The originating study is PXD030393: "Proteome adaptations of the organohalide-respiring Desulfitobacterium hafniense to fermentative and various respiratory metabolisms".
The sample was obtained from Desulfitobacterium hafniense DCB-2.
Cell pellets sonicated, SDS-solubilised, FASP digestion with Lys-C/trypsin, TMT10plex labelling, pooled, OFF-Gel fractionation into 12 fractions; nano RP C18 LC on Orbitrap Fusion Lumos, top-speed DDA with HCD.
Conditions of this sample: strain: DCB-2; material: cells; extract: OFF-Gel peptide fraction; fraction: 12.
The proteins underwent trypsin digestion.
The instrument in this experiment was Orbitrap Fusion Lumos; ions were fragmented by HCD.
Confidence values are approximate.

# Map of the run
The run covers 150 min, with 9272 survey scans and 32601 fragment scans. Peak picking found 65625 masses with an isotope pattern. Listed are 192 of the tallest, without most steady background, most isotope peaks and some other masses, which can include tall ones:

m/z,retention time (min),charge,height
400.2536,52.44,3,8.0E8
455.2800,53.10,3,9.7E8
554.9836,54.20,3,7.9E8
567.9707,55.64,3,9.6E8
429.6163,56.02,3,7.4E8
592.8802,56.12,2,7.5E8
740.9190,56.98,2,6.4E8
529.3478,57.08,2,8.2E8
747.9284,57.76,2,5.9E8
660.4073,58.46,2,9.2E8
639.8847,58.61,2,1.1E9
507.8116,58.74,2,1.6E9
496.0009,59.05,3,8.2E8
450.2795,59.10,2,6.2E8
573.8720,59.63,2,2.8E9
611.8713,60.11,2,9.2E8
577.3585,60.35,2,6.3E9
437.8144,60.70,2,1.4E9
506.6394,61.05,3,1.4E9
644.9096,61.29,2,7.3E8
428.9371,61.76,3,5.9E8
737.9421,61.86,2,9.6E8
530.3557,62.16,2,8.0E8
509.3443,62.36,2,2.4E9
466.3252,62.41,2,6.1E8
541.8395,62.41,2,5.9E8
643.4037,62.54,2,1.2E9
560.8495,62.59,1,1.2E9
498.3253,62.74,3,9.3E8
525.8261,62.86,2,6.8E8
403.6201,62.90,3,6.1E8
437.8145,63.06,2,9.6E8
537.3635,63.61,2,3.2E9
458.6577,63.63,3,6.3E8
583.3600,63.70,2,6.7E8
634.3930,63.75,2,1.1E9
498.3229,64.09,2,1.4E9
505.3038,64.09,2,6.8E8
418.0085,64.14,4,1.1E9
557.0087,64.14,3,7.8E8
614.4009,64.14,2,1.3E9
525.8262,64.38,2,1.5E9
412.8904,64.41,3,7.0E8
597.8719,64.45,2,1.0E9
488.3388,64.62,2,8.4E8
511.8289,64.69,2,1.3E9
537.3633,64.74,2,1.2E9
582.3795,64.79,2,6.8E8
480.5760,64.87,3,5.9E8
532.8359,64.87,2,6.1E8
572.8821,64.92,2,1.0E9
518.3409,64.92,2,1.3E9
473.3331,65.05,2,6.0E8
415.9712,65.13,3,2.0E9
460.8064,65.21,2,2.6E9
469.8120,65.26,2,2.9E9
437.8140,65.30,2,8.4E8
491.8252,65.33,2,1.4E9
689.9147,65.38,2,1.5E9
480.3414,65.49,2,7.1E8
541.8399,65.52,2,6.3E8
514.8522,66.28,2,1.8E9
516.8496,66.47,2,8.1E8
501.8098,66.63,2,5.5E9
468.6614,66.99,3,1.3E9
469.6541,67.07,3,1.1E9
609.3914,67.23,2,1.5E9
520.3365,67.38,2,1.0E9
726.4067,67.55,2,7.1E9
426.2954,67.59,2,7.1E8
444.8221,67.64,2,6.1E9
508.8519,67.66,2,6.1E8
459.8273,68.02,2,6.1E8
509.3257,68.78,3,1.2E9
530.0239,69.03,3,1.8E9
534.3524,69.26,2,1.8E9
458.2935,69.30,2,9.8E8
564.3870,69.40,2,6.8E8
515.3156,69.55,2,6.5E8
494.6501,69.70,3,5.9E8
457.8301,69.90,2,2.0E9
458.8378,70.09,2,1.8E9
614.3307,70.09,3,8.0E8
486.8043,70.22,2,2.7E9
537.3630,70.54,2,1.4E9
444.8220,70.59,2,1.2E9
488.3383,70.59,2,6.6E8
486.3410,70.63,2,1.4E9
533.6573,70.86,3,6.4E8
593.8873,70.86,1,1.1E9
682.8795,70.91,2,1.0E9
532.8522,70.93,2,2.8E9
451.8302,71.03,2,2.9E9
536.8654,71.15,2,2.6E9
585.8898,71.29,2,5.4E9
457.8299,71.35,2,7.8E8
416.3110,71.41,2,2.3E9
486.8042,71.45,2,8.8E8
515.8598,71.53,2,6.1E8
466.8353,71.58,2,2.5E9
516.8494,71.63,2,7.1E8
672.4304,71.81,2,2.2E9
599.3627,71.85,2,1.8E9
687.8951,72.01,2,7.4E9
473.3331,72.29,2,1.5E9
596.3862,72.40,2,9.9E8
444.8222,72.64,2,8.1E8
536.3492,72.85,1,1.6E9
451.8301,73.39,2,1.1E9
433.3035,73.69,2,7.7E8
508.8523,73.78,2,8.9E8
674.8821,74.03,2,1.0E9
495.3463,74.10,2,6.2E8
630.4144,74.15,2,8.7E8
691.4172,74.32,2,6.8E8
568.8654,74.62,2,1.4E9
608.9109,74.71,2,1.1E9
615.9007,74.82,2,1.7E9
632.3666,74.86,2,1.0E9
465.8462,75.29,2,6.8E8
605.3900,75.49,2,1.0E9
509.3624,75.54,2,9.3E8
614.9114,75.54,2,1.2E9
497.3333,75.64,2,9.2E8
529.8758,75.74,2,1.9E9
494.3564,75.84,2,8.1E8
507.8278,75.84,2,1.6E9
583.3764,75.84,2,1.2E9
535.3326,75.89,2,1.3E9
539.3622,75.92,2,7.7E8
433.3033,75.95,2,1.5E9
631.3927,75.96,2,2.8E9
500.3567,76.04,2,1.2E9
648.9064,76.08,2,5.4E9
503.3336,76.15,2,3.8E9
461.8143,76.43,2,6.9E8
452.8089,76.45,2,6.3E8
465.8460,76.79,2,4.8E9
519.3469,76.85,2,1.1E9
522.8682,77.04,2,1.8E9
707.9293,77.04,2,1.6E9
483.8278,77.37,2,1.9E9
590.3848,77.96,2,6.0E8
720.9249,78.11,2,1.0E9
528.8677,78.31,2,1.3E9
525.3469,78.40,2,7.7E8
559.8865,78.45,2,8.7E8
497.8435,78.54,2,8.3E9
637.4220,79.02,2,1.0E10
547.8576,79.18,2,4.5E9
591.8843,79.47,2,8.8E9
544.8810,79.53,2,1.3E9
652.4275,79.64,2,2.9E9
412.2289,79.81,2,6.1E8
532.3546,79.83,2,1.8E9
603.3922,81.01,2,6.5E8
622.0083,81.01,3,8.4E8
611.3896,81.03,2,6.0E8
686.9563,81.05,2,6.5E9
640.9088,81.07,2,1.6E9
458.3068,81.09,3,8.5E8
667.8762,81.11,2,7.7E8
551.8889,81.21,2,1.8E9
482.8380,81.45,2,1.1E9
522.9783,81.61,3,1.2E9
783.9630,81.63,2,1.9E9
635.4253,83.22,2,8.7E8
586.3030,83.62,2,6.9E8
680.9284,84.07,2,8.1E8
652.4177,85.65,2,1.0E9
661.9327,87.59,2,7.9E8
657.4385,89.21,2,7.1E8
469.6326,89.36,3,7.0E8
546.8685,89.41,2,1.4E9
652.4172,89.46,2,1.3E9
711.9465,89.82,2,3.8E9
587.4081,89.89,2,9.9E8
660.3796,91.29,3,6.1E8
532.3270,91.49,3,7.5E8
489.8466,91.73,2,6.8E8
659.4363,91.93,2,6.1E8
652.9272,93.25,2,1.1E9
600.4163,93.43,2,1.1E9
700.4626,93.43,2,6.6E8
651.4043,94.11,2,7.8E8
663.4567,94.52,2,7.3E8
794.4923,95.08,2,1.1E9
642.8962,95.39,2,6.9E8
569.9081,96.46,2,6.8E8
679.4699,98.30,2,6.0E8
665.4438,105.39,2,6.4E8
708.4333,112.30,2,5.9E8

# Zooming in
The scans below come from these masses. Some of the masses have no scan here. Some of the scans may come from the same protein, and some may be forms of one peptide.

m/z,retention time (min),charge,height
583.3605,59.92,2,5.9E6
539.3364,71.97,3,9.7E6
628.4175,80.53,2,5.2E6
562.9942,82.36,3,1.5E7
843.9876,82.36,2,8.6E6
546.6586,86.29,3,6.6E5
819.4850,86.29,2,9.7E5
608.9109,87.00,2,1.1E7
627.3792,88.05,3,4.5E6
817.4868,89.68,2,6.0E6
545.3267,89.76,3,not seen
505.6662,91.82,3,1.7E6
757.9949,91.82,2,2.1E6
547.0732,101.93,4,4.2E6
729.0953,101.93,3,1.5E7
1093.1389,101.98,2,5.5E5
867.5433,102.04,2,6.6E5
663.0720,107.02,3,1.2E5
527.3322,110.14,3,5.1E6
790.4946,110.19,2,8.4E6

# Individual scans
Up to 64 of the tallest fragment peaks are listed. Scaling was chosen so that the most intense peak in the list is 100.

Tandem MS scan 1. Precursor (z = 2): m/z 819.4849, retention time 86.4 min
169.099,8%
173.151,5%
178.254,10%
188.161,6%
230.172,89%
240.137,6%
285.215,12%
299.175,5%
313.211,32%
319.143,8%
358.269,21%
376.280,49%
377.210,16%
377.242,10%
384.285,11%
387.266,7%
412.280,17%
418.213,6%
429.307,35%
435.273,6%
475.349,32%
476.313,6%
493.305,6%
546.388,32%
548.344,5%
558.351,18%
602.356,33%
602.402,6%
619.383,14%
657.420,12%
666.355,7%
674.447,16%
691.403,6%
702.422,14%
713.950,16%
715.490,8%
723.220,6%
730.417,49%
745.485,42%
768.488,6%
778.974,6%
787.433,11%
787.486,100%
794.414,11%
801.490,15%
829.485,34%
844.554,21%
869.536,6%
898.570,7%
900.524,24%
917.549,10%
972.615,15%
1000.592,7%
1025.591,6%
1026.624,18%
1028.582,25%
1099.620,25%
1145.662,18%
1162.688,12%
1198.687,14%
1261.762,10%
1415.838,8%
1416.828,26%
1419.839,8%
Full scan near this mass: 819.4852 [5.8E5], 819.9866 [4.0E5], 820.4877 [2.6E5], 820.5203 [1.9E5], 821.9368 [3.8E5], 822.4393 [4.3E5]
Peaks accounted for:
m/z 376.280: y(1)
m/z 475.349: y(2)
m/z 546.388: y(3)
m/z 674.447: y(4)
m/z 745.485: y(5)
m/z 844.554: y(6)
m/z 972.615: y(7)
m/z 1162.688: y(8)
m/z 1261.762: y(9)
m/z 377.210: b(1)
m/z 666.355: b(3)
m/z 794.414: b(4)
m/z 358.269: y(1)-H2O
m/z 657.420: y(4)-NH3
m/z 1145.662: y(8)-NH3
m/z 412.280: b(2)-CH4SO
m/z 602.356: b(3)-CH4SO
m/z 730.417: b(4)-CH4SO
m/z 829.485: b(5)-CH4SO
m/z 900.524: b(6)-CH4SO
m/z 1028.582: b(7)-CH4SO
m/z 1099.620: b(8)-CH4SO
m/z 1198.687: b(9)-CH4SO
m/z 787.486: precursor-CH4SO++
m/z 299.175: internal QVA
m/z 418.213: internal VW[+3.9949]Q
m/z 230.172: intact tag
Proposed peptides:
  [+229.1629]-M[+15.9949]VW[+3.9949]QVAQAVK[+229.1629] | 90%

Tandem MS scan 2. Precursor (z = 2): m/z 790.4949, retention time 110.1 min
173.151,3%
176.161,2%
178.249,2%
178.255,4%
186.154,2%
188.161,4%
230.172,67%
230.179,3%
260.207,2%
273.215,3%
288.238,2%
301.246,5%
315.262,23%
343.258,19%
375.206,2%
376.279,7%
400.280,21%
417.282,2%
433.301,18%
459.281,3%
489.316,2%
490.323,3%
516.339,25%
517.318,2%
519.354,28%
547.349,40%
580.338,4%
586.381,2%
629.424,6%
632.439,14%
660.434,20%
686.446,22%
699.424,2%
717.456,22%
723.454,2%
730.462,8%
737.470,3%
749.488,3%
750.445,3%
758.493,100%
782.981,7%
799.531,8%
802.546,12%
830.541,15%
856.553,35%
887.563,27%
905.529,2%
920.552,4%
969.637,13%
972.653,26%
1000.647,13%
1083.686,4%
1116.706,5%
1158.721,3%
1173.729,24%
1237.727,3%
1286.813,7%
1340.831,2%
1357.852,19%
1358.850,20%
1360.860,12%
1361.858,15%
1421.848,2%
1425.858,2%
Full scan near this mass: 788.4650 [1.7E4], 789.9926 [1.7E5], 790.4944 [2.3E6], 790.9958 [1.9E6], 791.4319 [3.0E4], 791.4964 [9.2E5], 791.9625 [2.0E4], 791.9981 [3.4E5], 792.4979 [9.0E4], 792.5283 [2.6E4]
Peaks accounted for:
m/z 376.279: y(1)
m/z 433.301: y(2)
m/z 580.338: y(3)
m/z 750.445: y(5)
m/z 920.552: y(7)
m/z 517.318: y(8)++
m/z 1237.727: y(10)
m/z 343.258: b(1)
m/z 400.280: b(2)
m/z 547.349: b(3)
m/z 660.434: b(4)
m/z 717.456: b(5)
m/z 830.541: b(6)
m/z 887.563: b(7)
m/z 1000.647: b(8)
m/z 516.339: y(3)-CH4SO
m/z 629.424: y(4)-CH4SO
m/z 686.446: y(5)-CH4SO
m/z 799.531: y(6)-CH4SO
m/z 856.553: y(7)-CH4SO
m/z 969.637: y(8)-CH4SO
m/z 1116.706: y(9)-CH4SO
m/z 1173.729: y(10)-CH4SO
m/z 1083.686: b(9)-CH4SO
m/z 315.262: a(1)
m/z 519.354: a(3)
m/z 632.439: a(4)
m/z 802.546: a(6)
m/z 972.653: a(8)
m/z 758.493: precursor-CH4SO++
m/z 375.206: internal GFIG
m/z 230.172: intact tag
Proposed peptides:
  [+229.1629]-IGFIGLGIM[+15.9949]GK[+229.1629] | 99%

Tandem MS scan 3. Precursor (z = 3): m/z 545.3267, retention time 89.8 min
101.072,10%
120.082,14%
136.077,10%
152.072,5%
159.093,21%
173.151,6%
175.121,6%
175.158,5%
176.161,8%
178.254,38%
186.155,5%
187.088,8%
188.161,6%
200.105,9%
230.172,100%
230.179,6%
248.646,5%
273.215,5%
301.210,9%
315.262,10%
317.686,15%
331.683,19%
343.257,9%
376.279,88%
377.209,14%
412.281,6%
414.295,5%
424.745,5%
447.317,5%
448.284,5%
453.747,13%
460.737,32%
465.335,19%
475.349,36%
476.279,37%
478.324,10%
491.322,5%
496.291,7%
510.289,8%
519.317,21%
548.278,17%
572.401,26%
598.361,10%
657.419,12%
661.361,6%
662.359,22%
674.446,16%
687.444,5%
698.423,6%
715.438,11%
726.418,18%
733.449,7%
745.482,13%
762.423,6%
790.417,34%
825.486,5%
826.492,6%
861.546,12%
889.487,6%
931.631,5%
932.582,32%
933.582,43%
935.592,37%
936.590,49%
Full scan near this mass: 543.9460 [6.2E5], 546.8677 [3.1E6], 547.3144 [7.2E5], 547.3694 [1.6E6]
Relative to scan 1, this peptide measures about 4.00 Da lighter. Recurring here: scan 1's b(1), y(1), y(2), y(4) and y(5). Shifted by that mass: scan 1's b(3) to 662.359, b(4) to 790.417.
Peaks accounted for:
m/z 376.279: y(1)
m/z 475.349: y(2)
m/z 674.446: y(4)
m/z 745.482: y(5)
m/z 377.209: b(1)
m/z 476.279: b(2)
m/z 662.359: b(3)
m/z 790.417: b(4)
m/z 889.487: b(5)
m/z 657.419: y(4)-NH3
m/z 412.281: b(2)-CH4SO
m/z 598.361: b(3)-CH4SO
m/z 726.418: b(4)-CH4SO
m/z 825.486: b(5)-CH4SO
m/z 448.284: a(2)
m/z 762.423: a(4)
m/z 101.072: immonium Q
m/z 159.093: immonium W
m/z 230.172: intact tag
Proposed peptides:
  [+229.1629]-M[+15.9949]VWQVAQAVK[+229.1629] | 99%

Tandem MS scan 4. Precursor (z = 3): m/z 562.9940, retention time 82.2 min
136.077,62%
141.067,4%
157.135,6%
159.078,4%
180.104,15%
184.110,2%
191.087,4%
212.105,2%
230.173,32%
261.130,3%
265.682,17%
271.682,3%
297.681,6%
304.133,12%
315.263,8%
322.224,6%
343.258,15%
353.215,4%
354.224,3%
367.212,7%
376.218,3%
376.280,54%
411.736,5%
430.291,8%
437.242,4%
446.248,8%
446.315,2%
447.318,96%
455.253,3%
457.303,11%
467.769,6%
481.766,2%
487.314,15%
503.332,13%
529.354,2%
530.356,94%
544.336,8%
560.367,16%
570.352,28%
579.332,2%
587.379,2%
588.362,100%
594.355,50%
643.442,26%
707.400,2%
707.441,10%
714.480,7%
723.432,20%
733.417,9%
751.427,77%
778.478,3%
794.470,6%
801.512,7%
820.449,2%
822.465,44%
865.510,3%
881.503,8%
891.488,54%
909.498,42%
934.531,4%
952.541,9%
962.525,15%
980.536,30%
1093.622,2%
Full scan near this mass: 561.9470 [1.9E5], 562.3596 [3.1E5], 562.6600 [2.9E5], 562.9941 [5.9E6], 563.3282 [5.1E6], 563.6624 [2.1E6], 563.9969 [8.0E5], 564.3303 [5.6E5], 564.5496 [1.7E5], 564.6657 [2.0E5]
Peaks accounted for:
m/z 376.280: y(1)
m/z 447.318: y(2)
m/z 594.355: y(3)
m/z 297.681: y(3)++
m/z 707.441: y(4)
m/z 354.224: y(4)++
m/z 778.478: y(5)
m/z 865.510: y(6)
m/z 343.258: b(1)
m/z 430.291: b(2)
m/z 487.314: b(3)
m/z 588.362: b(4)
m/z 751.427: b(5)
m/z 822.465: b(6)
m/z 909.498: b(7)
m/z 980.536: b(8)
m/z 1093.622: b(9)
m/z 530.356: y(3)-CH4SO
m/z 265.682: y(3)-CH4SO++
m/z 643.442: y(4)-CH4SO
m/z 322.224: y(4)-CH4SO++
m/z 714.480: y(5)-CH4SO
m/z 801.512: y(6)-CH4SO
m/z 570.352: b(4)-H2O
m/z 733.417: b(5)-H2O
m/z 891.488: b(7)-H2O
m/z 962.525: b(8)-H2O
m/z 315.263: a(1)
m/z 560.367: a(4)
m/z 723.432: a(5)
m/z 794.470: a(6)
m/z 881.503: a(7)
m/z 952.541: a(8)
m/z 141.067: internal GT-H2O
m/z 159.078: internal GT
m/z 261.130: internal IM[+15.9949]
m/z 136.077: immonium Y
m/z 230.173: intact tag
Proposed peptides:
  [+229.1629]-ISGTYASAIM[+15.9949]AK[+229.1629] | 99%

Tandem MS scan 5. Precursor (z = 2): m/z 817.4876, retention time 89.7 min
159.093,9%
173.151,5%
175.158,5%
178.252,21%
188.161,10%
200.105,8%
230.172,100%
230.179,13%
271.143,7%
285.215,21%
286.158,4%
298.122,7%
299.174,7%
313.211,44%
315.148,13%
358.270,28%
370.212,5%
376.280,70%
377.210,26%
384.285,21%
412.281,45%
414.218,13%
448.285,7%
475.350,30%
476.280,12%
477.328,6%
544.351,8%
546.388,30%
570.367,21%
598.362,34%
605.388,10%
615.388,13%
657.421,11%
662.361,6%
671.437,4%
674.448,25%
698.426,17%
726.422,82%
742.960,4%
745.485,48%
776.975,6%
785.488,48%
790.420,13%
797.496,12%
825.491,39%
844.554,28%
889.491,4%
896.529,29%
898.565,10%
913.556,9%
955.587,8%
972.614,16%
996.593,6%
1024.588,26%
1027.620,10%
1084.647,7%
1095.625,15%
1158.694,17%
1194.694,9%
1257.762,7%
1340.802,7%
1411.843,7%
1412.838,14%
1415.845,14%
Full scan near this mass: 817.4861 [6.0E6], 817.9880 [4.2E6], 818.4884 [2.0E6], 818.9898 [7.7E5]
Same neutral mass as scan 3, at another charge and at about the same time. Recurring here: that scan's b(2), b(3), b(4), b(5), y(1), y(2), y(4) and y(5).
Peaks accounted for:
m/z 376.280: y(1)
m/z 475.350: y(2)
m/z 546.388: y(3)
m/z 674.448: y(4)
m/z 745.485: y(5)
m/z 844.554: y(6)
m/z 972.614: y(7)
m/z 1158.694: y(8)
m/z 1257.762: y(9)
m/z 377.210: b(1)
m/z 476.280: b(2)
m/z 662.361: b(3)
m/z 790.420: b(4)
m/z 889.491: b(5)
m/z 358.270: y(1)-H2O
m/z 657.421: y(4)-NH3
m/z 955.587: y(7)-NH3
m/z 412.281: b(2)-CH4SO
m/z 598.362: b(3)-CH4SO
m/z 726.422: b(4)-CH4SO
m/z 825.491: b(5)-CH4SO
m/z 896.529: b(6)-CH4SO
m/z 1024.588: b(7)-CH4SO
m/z 1095.625: b(8)-CH4SO
m/z 1194.694: b(9)-CH4SO
m/z 448.285: a(2)
m/z 785.488: precursor-CH4SO++
m/z 271.143: internal AQA
m/z 299.174: internal QVA
m/z 370.212: internal VAQA
m/z 414.218: internal VWQ
m/z 159.093: immonium W
m/z 230.172: intact tag
Proposed peptides:
  [+229.1629]-M[+15.9949]VWQVAQAVK[+229.1629] | 99%

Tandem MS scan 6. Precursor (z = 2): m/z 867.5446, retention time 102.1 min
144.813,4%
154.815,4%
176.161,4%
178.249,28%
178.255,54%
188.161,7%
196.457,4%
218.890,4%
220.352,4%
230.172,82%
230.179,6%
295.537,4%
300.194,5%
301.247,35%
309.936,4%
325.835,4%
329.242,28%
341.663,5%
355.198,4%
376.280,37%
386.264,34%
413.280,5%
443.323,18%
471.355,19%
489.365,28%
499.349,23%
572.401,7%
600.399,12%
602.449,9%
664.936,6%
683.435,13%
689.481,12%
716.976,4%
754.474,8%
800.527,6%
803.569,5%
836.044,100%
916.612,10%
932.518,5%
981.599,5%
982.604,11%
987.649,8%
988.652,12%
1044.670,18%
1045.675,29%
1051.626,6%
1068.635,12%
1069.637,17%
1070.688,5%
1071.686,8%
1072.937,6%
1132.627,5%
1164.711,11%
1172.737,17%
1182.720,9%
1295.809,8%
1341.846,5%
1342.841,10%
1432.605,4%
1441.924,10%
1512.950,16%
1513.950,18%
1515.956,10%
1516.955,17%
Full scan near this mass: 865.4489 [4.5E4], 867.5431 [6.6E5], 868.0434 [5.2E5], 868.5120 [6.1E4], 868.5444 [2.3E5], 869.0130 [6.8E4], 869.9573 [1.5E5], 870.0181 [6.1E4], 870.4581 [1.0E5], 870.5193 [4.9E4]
Peaks accounted for:
m/z 376.280: y(1)
m/z 489.365: y(2)
m/z 602.449: y(3)
m/z 689.481: y(4)
m/z 916.612: y(6)
m/z 987.649: y(7)
m/z 329.242: b(1)
m/z 386.264: b(2)
m/z 499.349: b(3)
m/z 600.399: b(4)
m/z 932.518: b(7)
m/z 1132.627: b(9)
m/z 1070.688: y(8)-CH4SO
m/z 1341.846: y(11)-CH4SO
m/z 683.435: b(5)-CH4SO
m/z 754.474: b(6)-CH4SO
m/z 981.599: b(8)-CH4SO
m/z 1068.635: b(9)-CH4SO
m/z 301.247: a(1)
m/z 471.355: a(3)
m/z 572.401: a(4)
m/z 230.172: intact tag
Proposed peptides:
  [+229.1629]-VGITM[+15.9949]ANLSILK[+229.1629] | 99%

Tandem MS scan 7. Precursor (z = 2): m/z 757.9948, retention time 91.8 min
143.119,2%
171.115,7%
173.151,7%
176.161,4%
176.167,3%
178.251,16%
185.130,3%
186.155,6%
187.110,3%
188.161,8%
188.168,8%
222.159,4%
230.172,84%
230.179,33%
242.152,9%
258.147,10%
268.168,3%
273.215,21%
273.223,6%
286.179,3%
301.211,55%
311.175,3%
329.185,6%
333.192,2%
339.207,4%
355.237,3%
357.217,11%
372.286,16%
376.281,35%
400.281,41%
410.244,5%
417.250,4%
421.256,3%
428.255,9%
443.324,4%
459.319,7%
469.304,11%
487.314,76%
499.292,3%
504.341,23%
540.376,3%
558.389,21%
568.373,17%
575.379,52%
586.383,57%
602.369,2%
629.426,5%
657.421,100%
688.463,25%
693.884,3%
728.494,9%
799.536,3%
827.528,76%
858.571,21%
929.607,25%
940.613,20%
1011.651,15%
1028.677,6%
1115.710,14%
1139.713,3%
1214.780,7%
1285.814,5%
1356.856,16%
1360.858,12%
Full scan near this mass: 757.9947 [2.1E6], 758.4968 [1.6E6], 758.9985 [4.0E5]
Peaks accounted for:
m/z 376.281: y(1)
m/z 504.341: y(2)
m/z 575.379: y(3)
m/z 688.463: y(4)
m/z 858.571: y(6)
m/z 929.607: y(7)
m/z 1028.677: y(8)
m/z 1115.710: y(9)
m/z 1214.780: y(10)
m/z 301.211: b(1)
m/z 400.281: b(2)
m/z 487.314: b(3)
m/z 586.383: b(4)
m/z 657.421: b(5)
m/z 827.528: b(7)
m/z 940.613: b(8)
m/z 1011.651: b(9)
m/z 1139.713: b(10)
m/z 469.304: b(3)-H2O
m/z 568.373: b(4)-H2O
m/z 273.215: a(1)
m/z 372.286: a(2)
m/z 459.319: a(3)
m/z 558.389: a(4)
m/z 629.426: a(5)
m/z 799.536: a(7)
m/z 143.119: internal VA-CO
m/z 171.115: internal VA
m/z 185.130: internal AI
m/z 187.110: internal VS
m/z 242.152: internal AVA
m/z 258.147: internal SVA
m/z 268.168: internal VSV-H2O
m/z 286.179: internal VSV
m/z 355.237: internal AVAI
m/z 357.217: internal VSVA
m/z 230.172: intact tag
Proposed peptides:
  [+229.1629]-AVSVAVAIAQK[+229.1629] | 99%

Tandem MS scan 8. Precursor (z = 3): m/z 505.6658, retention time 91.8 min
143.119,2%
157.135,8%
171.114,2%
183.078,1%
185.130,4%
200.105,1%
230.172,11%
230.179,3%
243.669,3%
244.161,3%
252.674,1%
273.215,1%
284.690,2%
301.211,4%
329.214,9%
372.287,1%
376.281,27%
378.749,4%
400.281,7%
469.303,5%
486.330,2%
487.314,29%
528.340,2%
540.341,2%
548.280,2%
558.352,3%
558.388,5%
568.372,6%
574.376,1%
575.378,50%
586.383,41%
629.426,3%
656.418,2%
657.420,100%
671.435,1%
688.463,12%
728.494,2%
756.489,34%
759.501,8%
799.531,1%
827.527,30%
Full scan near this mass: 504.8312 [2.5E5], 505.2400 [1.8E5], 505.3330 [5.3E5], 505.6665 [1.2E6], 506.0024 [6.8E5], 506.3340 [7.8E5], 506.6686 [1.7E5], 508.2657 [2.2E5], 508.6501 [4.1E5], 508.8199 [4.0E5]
The same neutral mass as scan 7, at another charge and at about the same time. The peaks in common include that scan's b(2), b(3), b(4), b(5), b(7), y(1), y(3) and y(4).
Peaks accounted for:
m/z 376.281: y(1)
m/z 252.674: y(2)++
m/z 575.378: y(3)
m/z 688.463: y(4)
m/z 759.501: y(5)
m/z 301.211: b(1)
m/z 400.281: b(2)
m/z 487.314: b(3)
m/z 586.383: b(4)
m/z 657.420: b(5)
m/z 756.489: b(6)
m/z 827.527: b(7)
m/z 486.330: y(2)-H2O
m/z 244.161: y(2)-NH3++
m/z 671.435: y(4)-NH3
m/z 469.303: b(3)-H2O
m/z 568.372: b(4)-H2O
m/z 273.215: a(1)
m/z 372.287: a(2)
m/z 558.388: a(4)
m/z 629.426: a(5)
m/z 728.494: a(6)
m/z 799.531: a(7)
m/z 143.119: internal VA-CO
m/z 157.135: internal AI-CO
m/z 171.114: internal VA
m/z 185.130: internal AI
m/z 200.105: internal AQ
m/z 230.172: intact tag
Proposed peptides:
  [+229.1629]-AVSVAVAIAQK[+229.1629] | 99%

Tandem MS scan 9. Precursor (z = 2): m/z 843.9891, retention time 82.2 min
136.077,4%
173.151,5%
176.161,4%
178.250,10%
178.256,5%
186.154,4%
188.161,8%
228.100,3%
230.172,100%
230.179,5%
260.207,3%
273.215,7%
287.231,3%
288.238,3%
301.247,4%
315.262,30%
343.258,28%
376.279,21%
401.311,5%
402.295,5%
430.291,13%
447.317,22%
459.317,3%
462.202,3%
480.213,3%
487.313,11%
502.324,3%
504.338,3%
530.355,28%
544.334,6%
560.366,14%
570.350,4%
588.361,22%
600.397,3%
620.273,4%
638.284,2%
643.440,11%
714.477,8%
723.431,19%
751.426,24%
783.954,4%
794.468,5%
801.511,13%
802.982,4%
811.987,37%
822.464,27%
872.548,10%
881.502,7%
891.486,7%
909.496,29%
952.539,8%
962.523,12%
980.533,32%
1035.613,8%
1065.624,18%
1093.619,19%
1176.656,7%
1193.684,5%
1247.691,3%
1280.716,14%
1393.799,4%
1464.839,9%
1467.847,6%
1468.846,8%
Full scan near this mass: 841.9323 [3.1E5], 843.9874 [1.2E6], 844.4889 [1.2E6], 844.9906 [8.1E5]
Same neutral mass as scan 4, at another charge and at about the same time. Shared peaks include scan 4's b(4), b(5), b(6), b(7), b(8), b(9), y(1) and y(2).
Peaks accounted for:
m/z 376.279: y(1)
m/z 447.317: y(2)
m/z 343.258: b(1)
m/z 430.291: b(2)
m/z 487.313: b(3)
m/z 588.361: b(4)
m/z 751.426: b(5)
m/z 822.464: b(6)
m/z 909.496: b(7)
m/z 980.533: b(8)
m/z 1093.619: b(9)
m/z 530.355: y(3)-CH4SO
m/z 643.440: y(4)-CH4SO
m/z 714.477: y(5)-CH4SO
m/z 801.511: y(6)-CH4SO
m/z 872.548: y(7)-CH4SO
m/z 1035.613: y(8)-CH4SO
m/z 1193.684: y(10)-CH4SO
m/z 1280.716: y(11)-CH4SO
m/z 570.350: b(4)-H2O
m/z 891.486: b(7)-H2O
m/z 962.523: b(8)-H2O
m/z 1176.656: b(10)-CH4SO
m/z 1247.691: b(11)-CH4SO
m/z 315.262: a(1)
m/z 402.295: a(2)
m/z 459.317: a(3)
m/z 560.366: a(4)
m/z 723.431: a(5)
m/z 794.468: a(6)
m/z 881.502: a(7)
m/z 952.539: a(8)
m/z 1065.624: a(9)
m/z 811.987: precursor-CH4SO++
m/z 136.077: immonium Y
m/z 230.172: intact tag
Proposed peptides:
  [+229.1629]-ISGTYASAIM[+15.9949]AK[+229.1629] | 99%

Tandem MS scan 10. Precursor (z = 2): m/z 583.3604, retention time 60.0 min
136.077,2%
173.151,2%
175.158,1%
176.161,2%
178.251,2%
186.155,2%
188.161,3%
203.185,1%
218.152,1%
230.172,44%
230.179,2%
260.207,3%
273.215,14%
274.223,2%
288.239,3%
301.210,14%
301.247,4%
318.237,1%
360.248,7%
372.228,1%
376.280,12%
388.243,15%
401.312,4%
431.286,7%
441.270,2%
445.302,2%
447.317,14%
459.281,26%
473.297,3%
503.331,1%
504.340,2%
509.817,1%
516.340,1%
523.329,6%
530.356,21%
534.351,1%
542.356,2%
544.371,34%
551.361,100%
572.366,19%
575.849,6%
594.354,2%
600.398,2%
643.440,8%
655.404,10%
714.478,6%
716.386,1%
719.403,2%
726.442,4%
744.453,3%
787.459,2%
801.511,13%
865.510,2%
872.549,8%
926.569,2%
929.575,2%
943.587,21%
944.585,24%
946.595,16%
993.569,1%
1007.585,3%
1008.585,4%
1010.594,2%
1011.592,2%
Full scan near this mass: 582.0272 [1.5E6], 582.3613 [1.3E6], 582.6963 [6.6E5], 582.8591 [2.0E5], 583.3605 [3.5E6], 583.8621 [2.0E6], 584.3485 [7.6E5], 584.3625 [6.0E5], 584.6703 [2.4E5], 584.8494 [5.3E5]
Relative to scan 4, this peptide measures about 521.25 Da lighter. Shared peaks include that scan's y(1), y(2), y(3) and y(6). Moved by the same mass: scan 4's b(6) to 301.210 (b(1) here), b(7) to 388.243 (b(2) here), b(8) to 459.281 (b(3) here), b(9) to 572.366 (b(4) here).
Peaks accounted for:
m/z 376.280: y(1)
m/z 447.317: y(2)
m/z 594.354: y(3)
m/z 865.510: y(6)
m/z 301.210: b(1)
m/z 388.243: b(2)
m/z 459.281: b(3)
m/z 572.366: b(4)
m/z 719.403: b(5)
m/z 530.356: y(3)-CH4SO
m/z 643.440: y(4)-CH4SO
m/z 714.478: y(5)-CH4SO
m/z 801.511: y(6)-CH4SO
m/z 441.270: b(3)-H2O
m/z 655.404: b(5)-CH4SO
m/z 726.442: b(6)-CH4SO
m/z 273.215: a(1)
m/z 360.248: a(2)
m/z 431.286: a(3)
m/z 544.371: a(4)
m/z 551.361: precursor-CH4SO++
m/z 230.172: intact tag
Proposed peptides:
  [+229.1629]-ASAIM[+15.9949]AK[+229.1629] | 99%

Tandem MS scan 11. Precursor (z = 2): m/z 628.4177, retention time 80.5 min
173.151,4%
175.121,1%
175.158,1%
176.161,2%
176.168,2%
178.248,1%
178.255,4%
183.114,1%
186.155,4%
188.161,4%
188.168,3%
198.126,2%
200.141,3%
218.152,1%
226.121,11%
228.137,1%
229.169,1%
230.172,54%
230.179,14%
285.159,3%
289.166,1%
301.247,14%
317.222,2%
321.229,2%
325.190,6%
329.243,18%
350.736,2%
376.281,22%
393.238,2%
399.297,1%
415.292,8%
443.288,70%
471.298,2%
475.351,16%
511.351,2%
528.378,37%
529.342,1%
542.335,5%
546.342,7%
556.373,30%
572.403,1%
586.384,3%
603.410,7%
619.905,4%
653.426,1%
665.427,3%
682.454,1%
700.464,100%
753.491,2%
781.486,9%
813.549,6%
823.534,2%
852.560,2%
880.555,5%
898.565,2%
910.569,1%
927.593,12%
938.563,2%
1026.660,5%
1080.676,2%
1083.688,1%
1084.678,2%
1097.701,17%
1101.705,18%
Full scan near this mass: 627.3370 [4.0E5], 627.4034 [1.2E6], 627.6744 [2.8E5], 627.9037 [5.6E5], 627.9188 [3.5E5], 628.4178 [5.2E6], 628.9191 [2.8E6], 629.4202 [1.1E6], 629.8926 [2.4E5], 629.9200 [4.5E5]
Peaks accounted for:
m/z 376.281: y(1)
m/z 475.351: y(2)
m/z 603.410: y(3)
m/z 700.464: y(4)
m/z 350.736: y(4)++
m/z 813.549: y(5)
m/z 927.593: y(6)
m/z 329.243: b(1)
m/z 443.288: b(2)
m/z 556.373: b(3)
m/z 653.426: b(4)
m/z 781.486: b(5)
m/z 880.555: b(6)
m/z 586.384: y(3)-NH3
m/z 682.454: y(4)-H2O
m/z 910.569: y(6)-NH3
m/z 301.247: a(1)
m/z 415.292: a(2)
m/z 528.378: a(3)
m/z 753.491: a(5)
m/z 852.560: a(6)
m/z 619.905: precursor-NH3++
m/z 198.126: internal PQ-CO
m/z 200.141: internal NI-CO
m/z 226.121: internal PQ
m/z 228.137: internal NI
m/z 325.190: internal NIP
m/z 230.172: intact tag
Proposed peptides:
  [+229.1629]-VNIPQVK[+229.1629] | 99%

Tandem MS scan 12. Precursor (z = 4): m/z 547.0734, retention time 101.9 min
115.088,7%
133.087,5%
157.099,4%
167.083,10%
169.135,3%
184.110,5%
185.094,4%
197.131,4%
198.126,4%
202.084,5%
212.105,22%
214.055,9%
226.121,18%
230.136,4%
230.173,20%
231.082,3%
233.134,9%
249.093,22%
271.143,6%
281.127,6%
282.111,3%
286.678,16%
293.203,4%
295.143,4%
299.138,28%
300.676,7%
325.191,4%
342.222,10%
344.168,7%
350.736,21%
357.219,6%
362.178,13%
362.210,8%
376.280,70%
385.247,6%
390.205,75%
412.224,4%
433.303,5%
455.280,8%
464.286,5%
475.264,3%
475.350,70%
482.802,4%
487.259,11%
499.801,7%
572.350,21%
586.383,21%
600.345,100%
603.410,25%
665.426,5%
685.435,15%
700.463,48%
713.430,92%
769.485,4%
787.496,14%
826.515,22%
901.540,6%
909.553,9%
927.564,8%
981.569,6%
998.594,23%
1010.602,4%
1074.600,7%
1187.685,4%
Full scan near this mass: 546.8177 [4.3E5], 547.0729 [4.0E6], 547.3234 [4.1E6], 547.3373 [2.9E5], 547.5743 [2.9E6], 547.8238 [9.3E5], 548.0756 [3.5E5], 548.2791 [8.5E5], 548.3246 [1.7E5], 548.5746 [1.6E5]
Peaks accounted for:
m/z 376.280: y(1)
m/z 475.350: y(2)
m/z 603.410: y(3)
m/z 700.463: y(4)
m/z 350.736: y(4)++
m/z 787.496: y(5)
m/z 901.540: y(6)
m/z 998.594: y(7)
m/z 499.801: y(7)++
m/z 390.205: b(1)
m/z 487.259: b(2)
m/z 600.345: b(3)
m/z 713.430: b(4)
m/z 826.515: b(5)
m/z 927.564: b(6)
m/z 1074.600: b(7)
m/z 1187.685: b(8)
m/z 586.383: y(3)-NH3
m/z 342.222: y(4)-NH3++
m/z 769.485: y(5)-H2O
m/z 385.247: y(5)-H2O++
m/z 981.569: y(7)-NH3
m/z 909.553: b(6)-H2O
m/z 1010.602: b(7)-CH4SO
m/z 362.210: a(1)
m/z 572.350: a(3)
m/z 685.435: a(4)
m/z 157.099: internal SP-CO
m/z 167.083: internal SP-H2O
m/z 184.110: internal PN-CO
m/z 185.094: internal SP
m/z 198.126: internal PQ-CO
m/z 202.084: internal NS
m/z 212.105: internal PN
m/z 226.121: internal PQ
m/z 231.082: internal TM[+15.9949]-H2O
m/z 249.093: internal TM[+15.9949]
m/z 281.127: internal PNS-H2O
m/z 299.138: internal PNS
m/z 325.191: internal LPN
m/z 344.168: internal ITM[+15.9949]-H2O
m/z 362.178: internal ITM[+15.9949]
m/z 412.224: internal LPNS
m/z 475.264: internal IITM[+15.9949]
m/z 230.173: intact tag
Proposed peptides:
  [+229.1629]-C[+57.0215]PLIITM[+15.9949]LPNSPQVK[+229.1629] | 99%

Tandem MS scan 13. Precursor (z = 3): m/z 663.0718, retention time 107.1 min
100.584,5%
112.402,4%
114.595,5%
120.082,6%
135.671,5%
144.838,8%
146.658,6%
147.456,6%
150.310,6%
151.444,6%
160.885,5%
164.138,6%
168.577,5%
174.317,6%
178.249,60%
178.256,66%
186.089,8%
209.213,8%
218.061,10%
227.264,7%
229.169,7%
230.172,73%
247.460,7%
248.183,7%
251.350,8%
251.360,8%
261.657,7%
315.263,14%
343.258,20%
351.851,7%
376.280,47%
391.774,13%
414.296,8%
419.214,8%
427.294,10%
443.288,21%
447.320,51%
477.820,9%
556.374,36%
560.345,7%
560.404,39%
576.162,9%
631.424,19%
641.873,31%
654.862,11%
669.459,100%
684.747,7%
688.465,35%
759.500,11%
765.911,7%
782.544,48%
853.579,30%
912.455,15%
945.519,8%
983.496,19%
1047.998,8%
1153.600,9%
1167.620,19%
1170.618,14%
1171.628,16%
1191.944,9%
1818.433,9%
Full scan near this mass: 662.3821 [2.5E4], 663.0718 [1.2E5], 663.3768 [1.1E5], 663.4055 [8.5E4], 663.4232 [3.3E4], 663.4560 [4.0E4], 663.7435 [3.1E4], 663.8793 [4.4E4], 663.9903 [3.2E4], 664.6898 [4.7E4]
Peaks accounted for:
m/z 376.280: y(1)
m/z 447.320: y(2)
m/z 560.404: y(3)
m/z 688.465: y(5)
m/z 759.500: y(6)
m/z 443.288: b(2)
m/z 556.374: b(3)
m/z 669.459: b(4)
m/z 782.544: b(5)
m/z 853.579: b(6)
m/z 186.089: internal GAG
m/z 218.061: internal GC[+57.0215]
m/z 230.172: intact tag
Proposed peptides:
  [+229.1629]-NVLLLATGC[+57.0215]GAGALAK[+229.1629] | 99%

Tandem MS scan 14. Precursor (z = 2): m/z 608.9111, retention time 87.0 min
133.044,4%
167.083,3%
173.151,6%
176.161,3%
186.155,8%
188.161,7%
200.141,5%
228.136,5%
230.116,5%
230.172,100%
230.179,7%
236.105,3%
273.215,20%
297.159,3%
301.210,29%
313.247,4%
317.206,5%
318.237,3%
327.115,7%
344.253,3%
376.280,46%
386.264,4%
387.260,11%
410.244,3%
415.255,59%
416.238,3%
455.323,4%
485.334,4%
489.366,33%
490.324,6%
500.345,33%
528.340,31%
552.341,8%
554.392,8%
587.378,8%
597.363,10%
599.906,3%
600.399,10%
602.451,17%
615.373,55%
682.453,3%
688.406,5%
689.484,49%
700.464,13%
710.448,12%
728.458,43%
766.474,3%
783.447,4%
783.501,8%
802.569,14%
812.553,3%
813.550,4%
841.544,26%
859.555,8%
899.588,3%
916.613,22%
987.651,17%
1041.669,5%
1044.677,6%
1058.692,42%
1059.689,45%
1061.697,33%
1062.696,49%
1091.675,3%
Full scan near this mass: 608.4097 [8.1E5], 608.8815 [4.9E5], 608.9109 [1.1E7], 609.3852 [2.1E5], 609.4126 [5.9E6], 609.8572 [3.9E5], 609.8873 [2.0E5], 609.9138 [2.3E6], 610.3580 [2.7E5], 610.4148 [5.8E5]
Against scan 6, the neutral mass is about 517.27 Da lighter. The peaks in common include that scan's y(1), y(2), y(3), y(4) and y(6). Shifted by that mass: that scan's b(7) to 415.255 (b(2) here), b(9) to 615.373 (b(4) here).
Peaks accounted for:
m/z 376.280: y(1)
m/z 489.366: y(2)
m/z 602.451: y(3)
m/z 689.484: y(4)
m/z 802.569: y(5)
m/z 916.613: y(6)
m/z 301.210: b(1)
m/z 415.255: b(2)
m/z 528.340: b(3)
m/z 615.373: b(4)
m/z 728.458: b(5)
m/z 841.544: b(6)
m/z 899.588: y(6)-NH3
m/z 597.363: b(4)-H2O
m/z 710.448: b(5)-H2O
m/z 273.215: a(1)
m/z 387.260: a(2)
m/z 500.345: a(3)
m/z 587.378: a(4)
m/z 700.464: a(5)
m/z 813.550: a(6)
m/z 599.906: precursor-H2O++
m/z 600.399: precursor-NH3++
m/z 200.141: internal NL-CO
m/z 228.136: internal NL
m/z 230.172: intact tag
Proposed peptides:
  [+229.1629]-ANLSILK[+229.1629] | 75%
  [+229.1629]-ANISLLK[+229.1629] | 25%
The sequence fits with Ile and with Leu.

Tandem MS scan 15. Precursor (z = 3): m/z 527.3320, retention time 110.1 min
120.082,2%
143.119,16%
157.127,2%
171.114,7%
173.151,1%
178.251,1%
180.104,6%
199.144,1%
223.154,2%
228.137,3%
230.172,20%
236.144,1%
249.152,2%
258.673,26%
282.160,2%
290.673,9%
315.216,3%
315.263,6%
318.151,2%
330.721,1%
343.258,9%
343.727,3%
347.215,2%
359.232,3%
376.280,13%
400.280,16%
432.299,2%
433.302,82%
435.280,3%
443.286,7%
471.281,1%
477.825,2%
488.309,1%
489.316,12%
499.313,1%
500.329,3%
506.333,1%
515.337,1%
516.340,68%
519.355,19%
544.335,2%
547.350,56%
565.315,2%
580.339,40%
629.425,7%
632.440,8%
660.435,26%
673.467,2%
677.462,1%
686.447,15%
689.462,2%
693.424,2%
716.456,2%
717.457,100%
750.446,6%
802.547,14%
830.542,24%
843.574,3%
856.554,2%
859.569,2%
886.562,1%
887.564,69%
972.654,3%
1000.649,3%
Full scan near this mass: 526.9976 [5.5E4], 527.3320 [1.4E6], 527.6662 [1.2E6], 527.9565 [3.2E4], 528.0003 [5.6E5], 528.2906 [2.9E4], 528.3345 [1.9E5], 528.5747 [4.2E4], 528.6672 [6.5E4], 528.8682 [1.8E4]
Same neutral mass as scan 2, in a different charge state and at about the same time. Shared peaks include that scan's b(5), b(6), b(7), b(8), y(1), y(2), y(3) and y(5).
Peaks accounted for:
m/z 376.280: y(1)
m/z 433.302: y(2)
m/z 580.339: y(3)
m/z 290.673: y(3)++
m/z 693.424: y(4)
m/z 347.215: y(4)++
m/z 750.446: y(5)
m/z 343.258: b(1)
m/z 400.280: b(2)
m/z 547.350: b(3)
m/z 660.435: b(4)
m/z 717.457: b(5)
m/z 830.542: b(6)
m/z 887.564: b(7)
m/z 1000.649: b(8)
m/z 516.340: y(3)-CH4SO
m/z 258.673: y(3)-CH4SO++
m/z 282.160: y(3)-NH3++
m/z 629.425: y(4)-CH4SO
m/z 315.216: y(4)-CH4SO++
m/z 686.447: y(5)-CH4SO
m/z 856.554: y(7)-CH4SO
m/z 315.263: a(1)
m/z 519.355: a(3)
m/z 632.440: a(4)
m/z 689.462: a(5)
m/z 802.547: a(6)
m/z 859.569: a(7)
m/z 972.654: a(8)
m/z 143.119: internal IG-CO
m/z 171.114: internal IG
m/z 228.137: internal GLG
m/z 318.151: internal GIM[+15.9949]
m/z 120.082: immonium F
m/z 230.172: intact tag
Proposed peptides:
  [+229.1629]-IGFIGLGIM[+15.9949]GK[+229.1629] | 99%

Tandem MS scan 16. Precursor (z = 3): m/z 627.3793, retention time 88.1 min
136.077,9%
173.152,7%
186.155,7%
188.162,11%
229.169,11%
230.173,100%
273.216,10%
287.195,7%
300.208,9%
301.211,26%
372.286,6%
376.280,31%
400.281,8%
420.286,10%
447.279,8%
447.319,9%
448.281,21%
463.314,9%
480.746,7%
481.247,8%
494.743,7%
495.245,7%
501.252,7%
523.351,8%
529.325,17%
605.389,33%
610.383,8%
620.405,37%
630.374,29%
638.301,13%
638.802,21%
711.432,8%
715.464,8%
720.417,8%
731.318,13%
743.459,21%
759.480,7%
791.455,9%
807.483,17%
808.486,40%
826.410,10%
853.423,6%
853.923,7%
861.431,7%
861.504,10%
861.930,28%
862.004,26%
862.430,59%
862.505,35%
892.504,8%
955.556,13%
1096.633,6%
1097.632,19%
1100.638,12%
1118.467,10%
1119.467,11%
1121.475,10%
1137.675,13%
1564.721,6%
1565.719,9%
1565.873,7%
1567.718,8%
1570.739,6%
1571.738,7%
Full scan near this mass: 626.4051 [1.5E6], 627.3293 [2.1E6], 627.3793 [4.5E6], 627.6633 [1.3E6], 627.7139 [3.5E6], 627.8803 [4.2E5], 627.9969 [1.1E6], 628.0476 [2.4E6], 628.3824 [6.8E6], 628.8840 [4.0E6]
Peaks accounted for:
m/z 376.280: y(1)
m/z 523.351: y(2)
m/z 620.405: y(3)
m/z 1137.675: y(7)
m/z 287.195: b(1)
m/z 400.281: b(2)
m/z 529.325: b(3)
m/z 630.374: b(4)
m/z 743.459: b(5)
m/z 759.480: y(4)-NH3
m/z 372.286: a(2)
m/z 715.464: a(5)
m/z 136.077: immonium Y
m/z 230.173: intact tag
Proposed peptides:
  [+229.1629]-GIETLPTYRPFK[+229.1629] | 99%

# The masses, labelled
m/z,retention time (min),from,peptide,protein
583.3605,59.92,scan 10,[+229.1629]-ASAIM[+15.9949]AK[+229.1629],DegV family protein (B8FXA6)
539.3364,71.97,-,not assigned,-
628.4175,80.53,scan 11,[+229.1629]-VNIPQVK[+229.1629],Carbon monoxide dehydrogenase (B8FRP8)
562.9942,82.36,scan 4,[+229.1629]-ISGTYASAIM[+15.9949]AK[+229.1629],DegV family protein (B8FXA6)
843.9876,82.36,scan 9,[+229.1629]-ISGTYASAIM[+15.9949]AK[+229.1629],DegV family protein (B8FXA6)
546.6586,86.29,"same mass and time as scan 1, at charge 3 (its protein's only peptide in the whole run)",[+229.1629]-M[+15.9949]VW[+3.9949]QVAQAVK[+229.1629],pyrD (rests on one peptide)
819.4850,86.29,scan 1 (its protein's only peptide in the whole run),[+229.1629]-M[+15.9949]VW[+3.9949]QVAQAVK[+229.1629],pyrD (rests on one peptide)
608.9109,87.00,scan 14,[+229.1629]-ANLSILK[+229.1629] (I or L uncertain),"Transcriptional regulator, XRE family (B8FUH5)"
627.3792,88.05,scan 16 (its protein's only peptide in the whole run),[+229.1629]-GIETLPTYRPFK[+229.1629],Diacylglycerol kinase catalytic region (B8FTI7) (rests on one peptide)
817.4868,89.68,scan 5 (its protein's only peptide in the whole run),[+229.1629]-M[+15.9949]VWQVAQAVK[+229.1629],pyrD (rests on one peptide)
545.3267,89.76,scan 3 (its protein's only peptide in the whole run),[+229.1629]-M[+15.9949]VWQVAQAVK[+229.1629],pyrD (rests on one peptide)
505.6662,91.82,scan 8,[+229.1629]-AVSVAVAIAQK[+229.1629],Carbon monoxide dehydrogenase (B8FRP8)
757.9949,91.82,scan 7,[+229.1629]-AVSVAVAIAQK[+229.1629],Carbon monoxide dehydrogenase (B8FRP8)
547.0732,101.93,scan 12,[+229.1629]-C[+57.0215]PLIITM[+15.9949]LPNSPQVK[+229.1629],2-hydroxy-3-oxopropionate reductase (B8G116)
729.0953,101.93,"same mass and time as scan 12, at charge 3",[+229.1629]-C[+57.0215]PLIITM[+15.9949]LPNSPQVK[+229.1629],2-hydroxy-3-oxopropionate reductase (B8G116)
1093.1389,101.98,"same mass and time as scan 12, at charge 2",[+229.1629]-C[+57.0215]PLIITM[+15.9949]LPNSPQVK[+229.1629],2-hydroxy-3-oxopropionate reductase (B8G116)
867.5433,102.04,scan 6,[+229.1629]-VGITM[+15.9949]ANLSILK[+229.1629],"Transcriptional regulator, XRE family (B8FUH5)"
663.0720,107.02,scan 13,[+229.1629]-NVLLLATGC[+57.0215]GAGALAK[+229.1629],Carbon monoxide dehydrogenase (B8FRP8)
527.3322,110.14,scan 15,[+229.1629]-IGFIGLGIM[+15.9949]GK[+229.1629],2-hydroxy-3-oxopropionate reductase (B8G116)
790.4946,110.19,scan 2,[+229.1629]-IGFIGLGIM[+15.9949]GK[+229.1629],2-hydroxy-3-oxopropionate reductase (B8G116)

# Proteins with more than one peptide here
- Scans 2, 12 and 15: 2 peptides of 2-hydroxy-3-oxopropionate reductase (Dhaf_1173, B8G116). These scans cover residues 3-13 and 57-71 of its 296 residues.
- Scans 4, 9 and 10: 2 peptides of DegV family protein (Dhaf_2801, B8FXA6). These scans cover residues 93-104 of its 284 residues.
- Scans 6 and 14: 2 peptides of Transcriptional regulator, XRE family (Dhaf_4238, B8FUH5). These scans cover residues 25-36 of its 69 residues.
- Scans 7, 8, 11 and 13: 3 peptides of Carbon monoxide dehydrogenase (Dhaf_3792, B8FRP8). These scans cover residues 395-401, 469-484 and 533-543 of its 635 residues.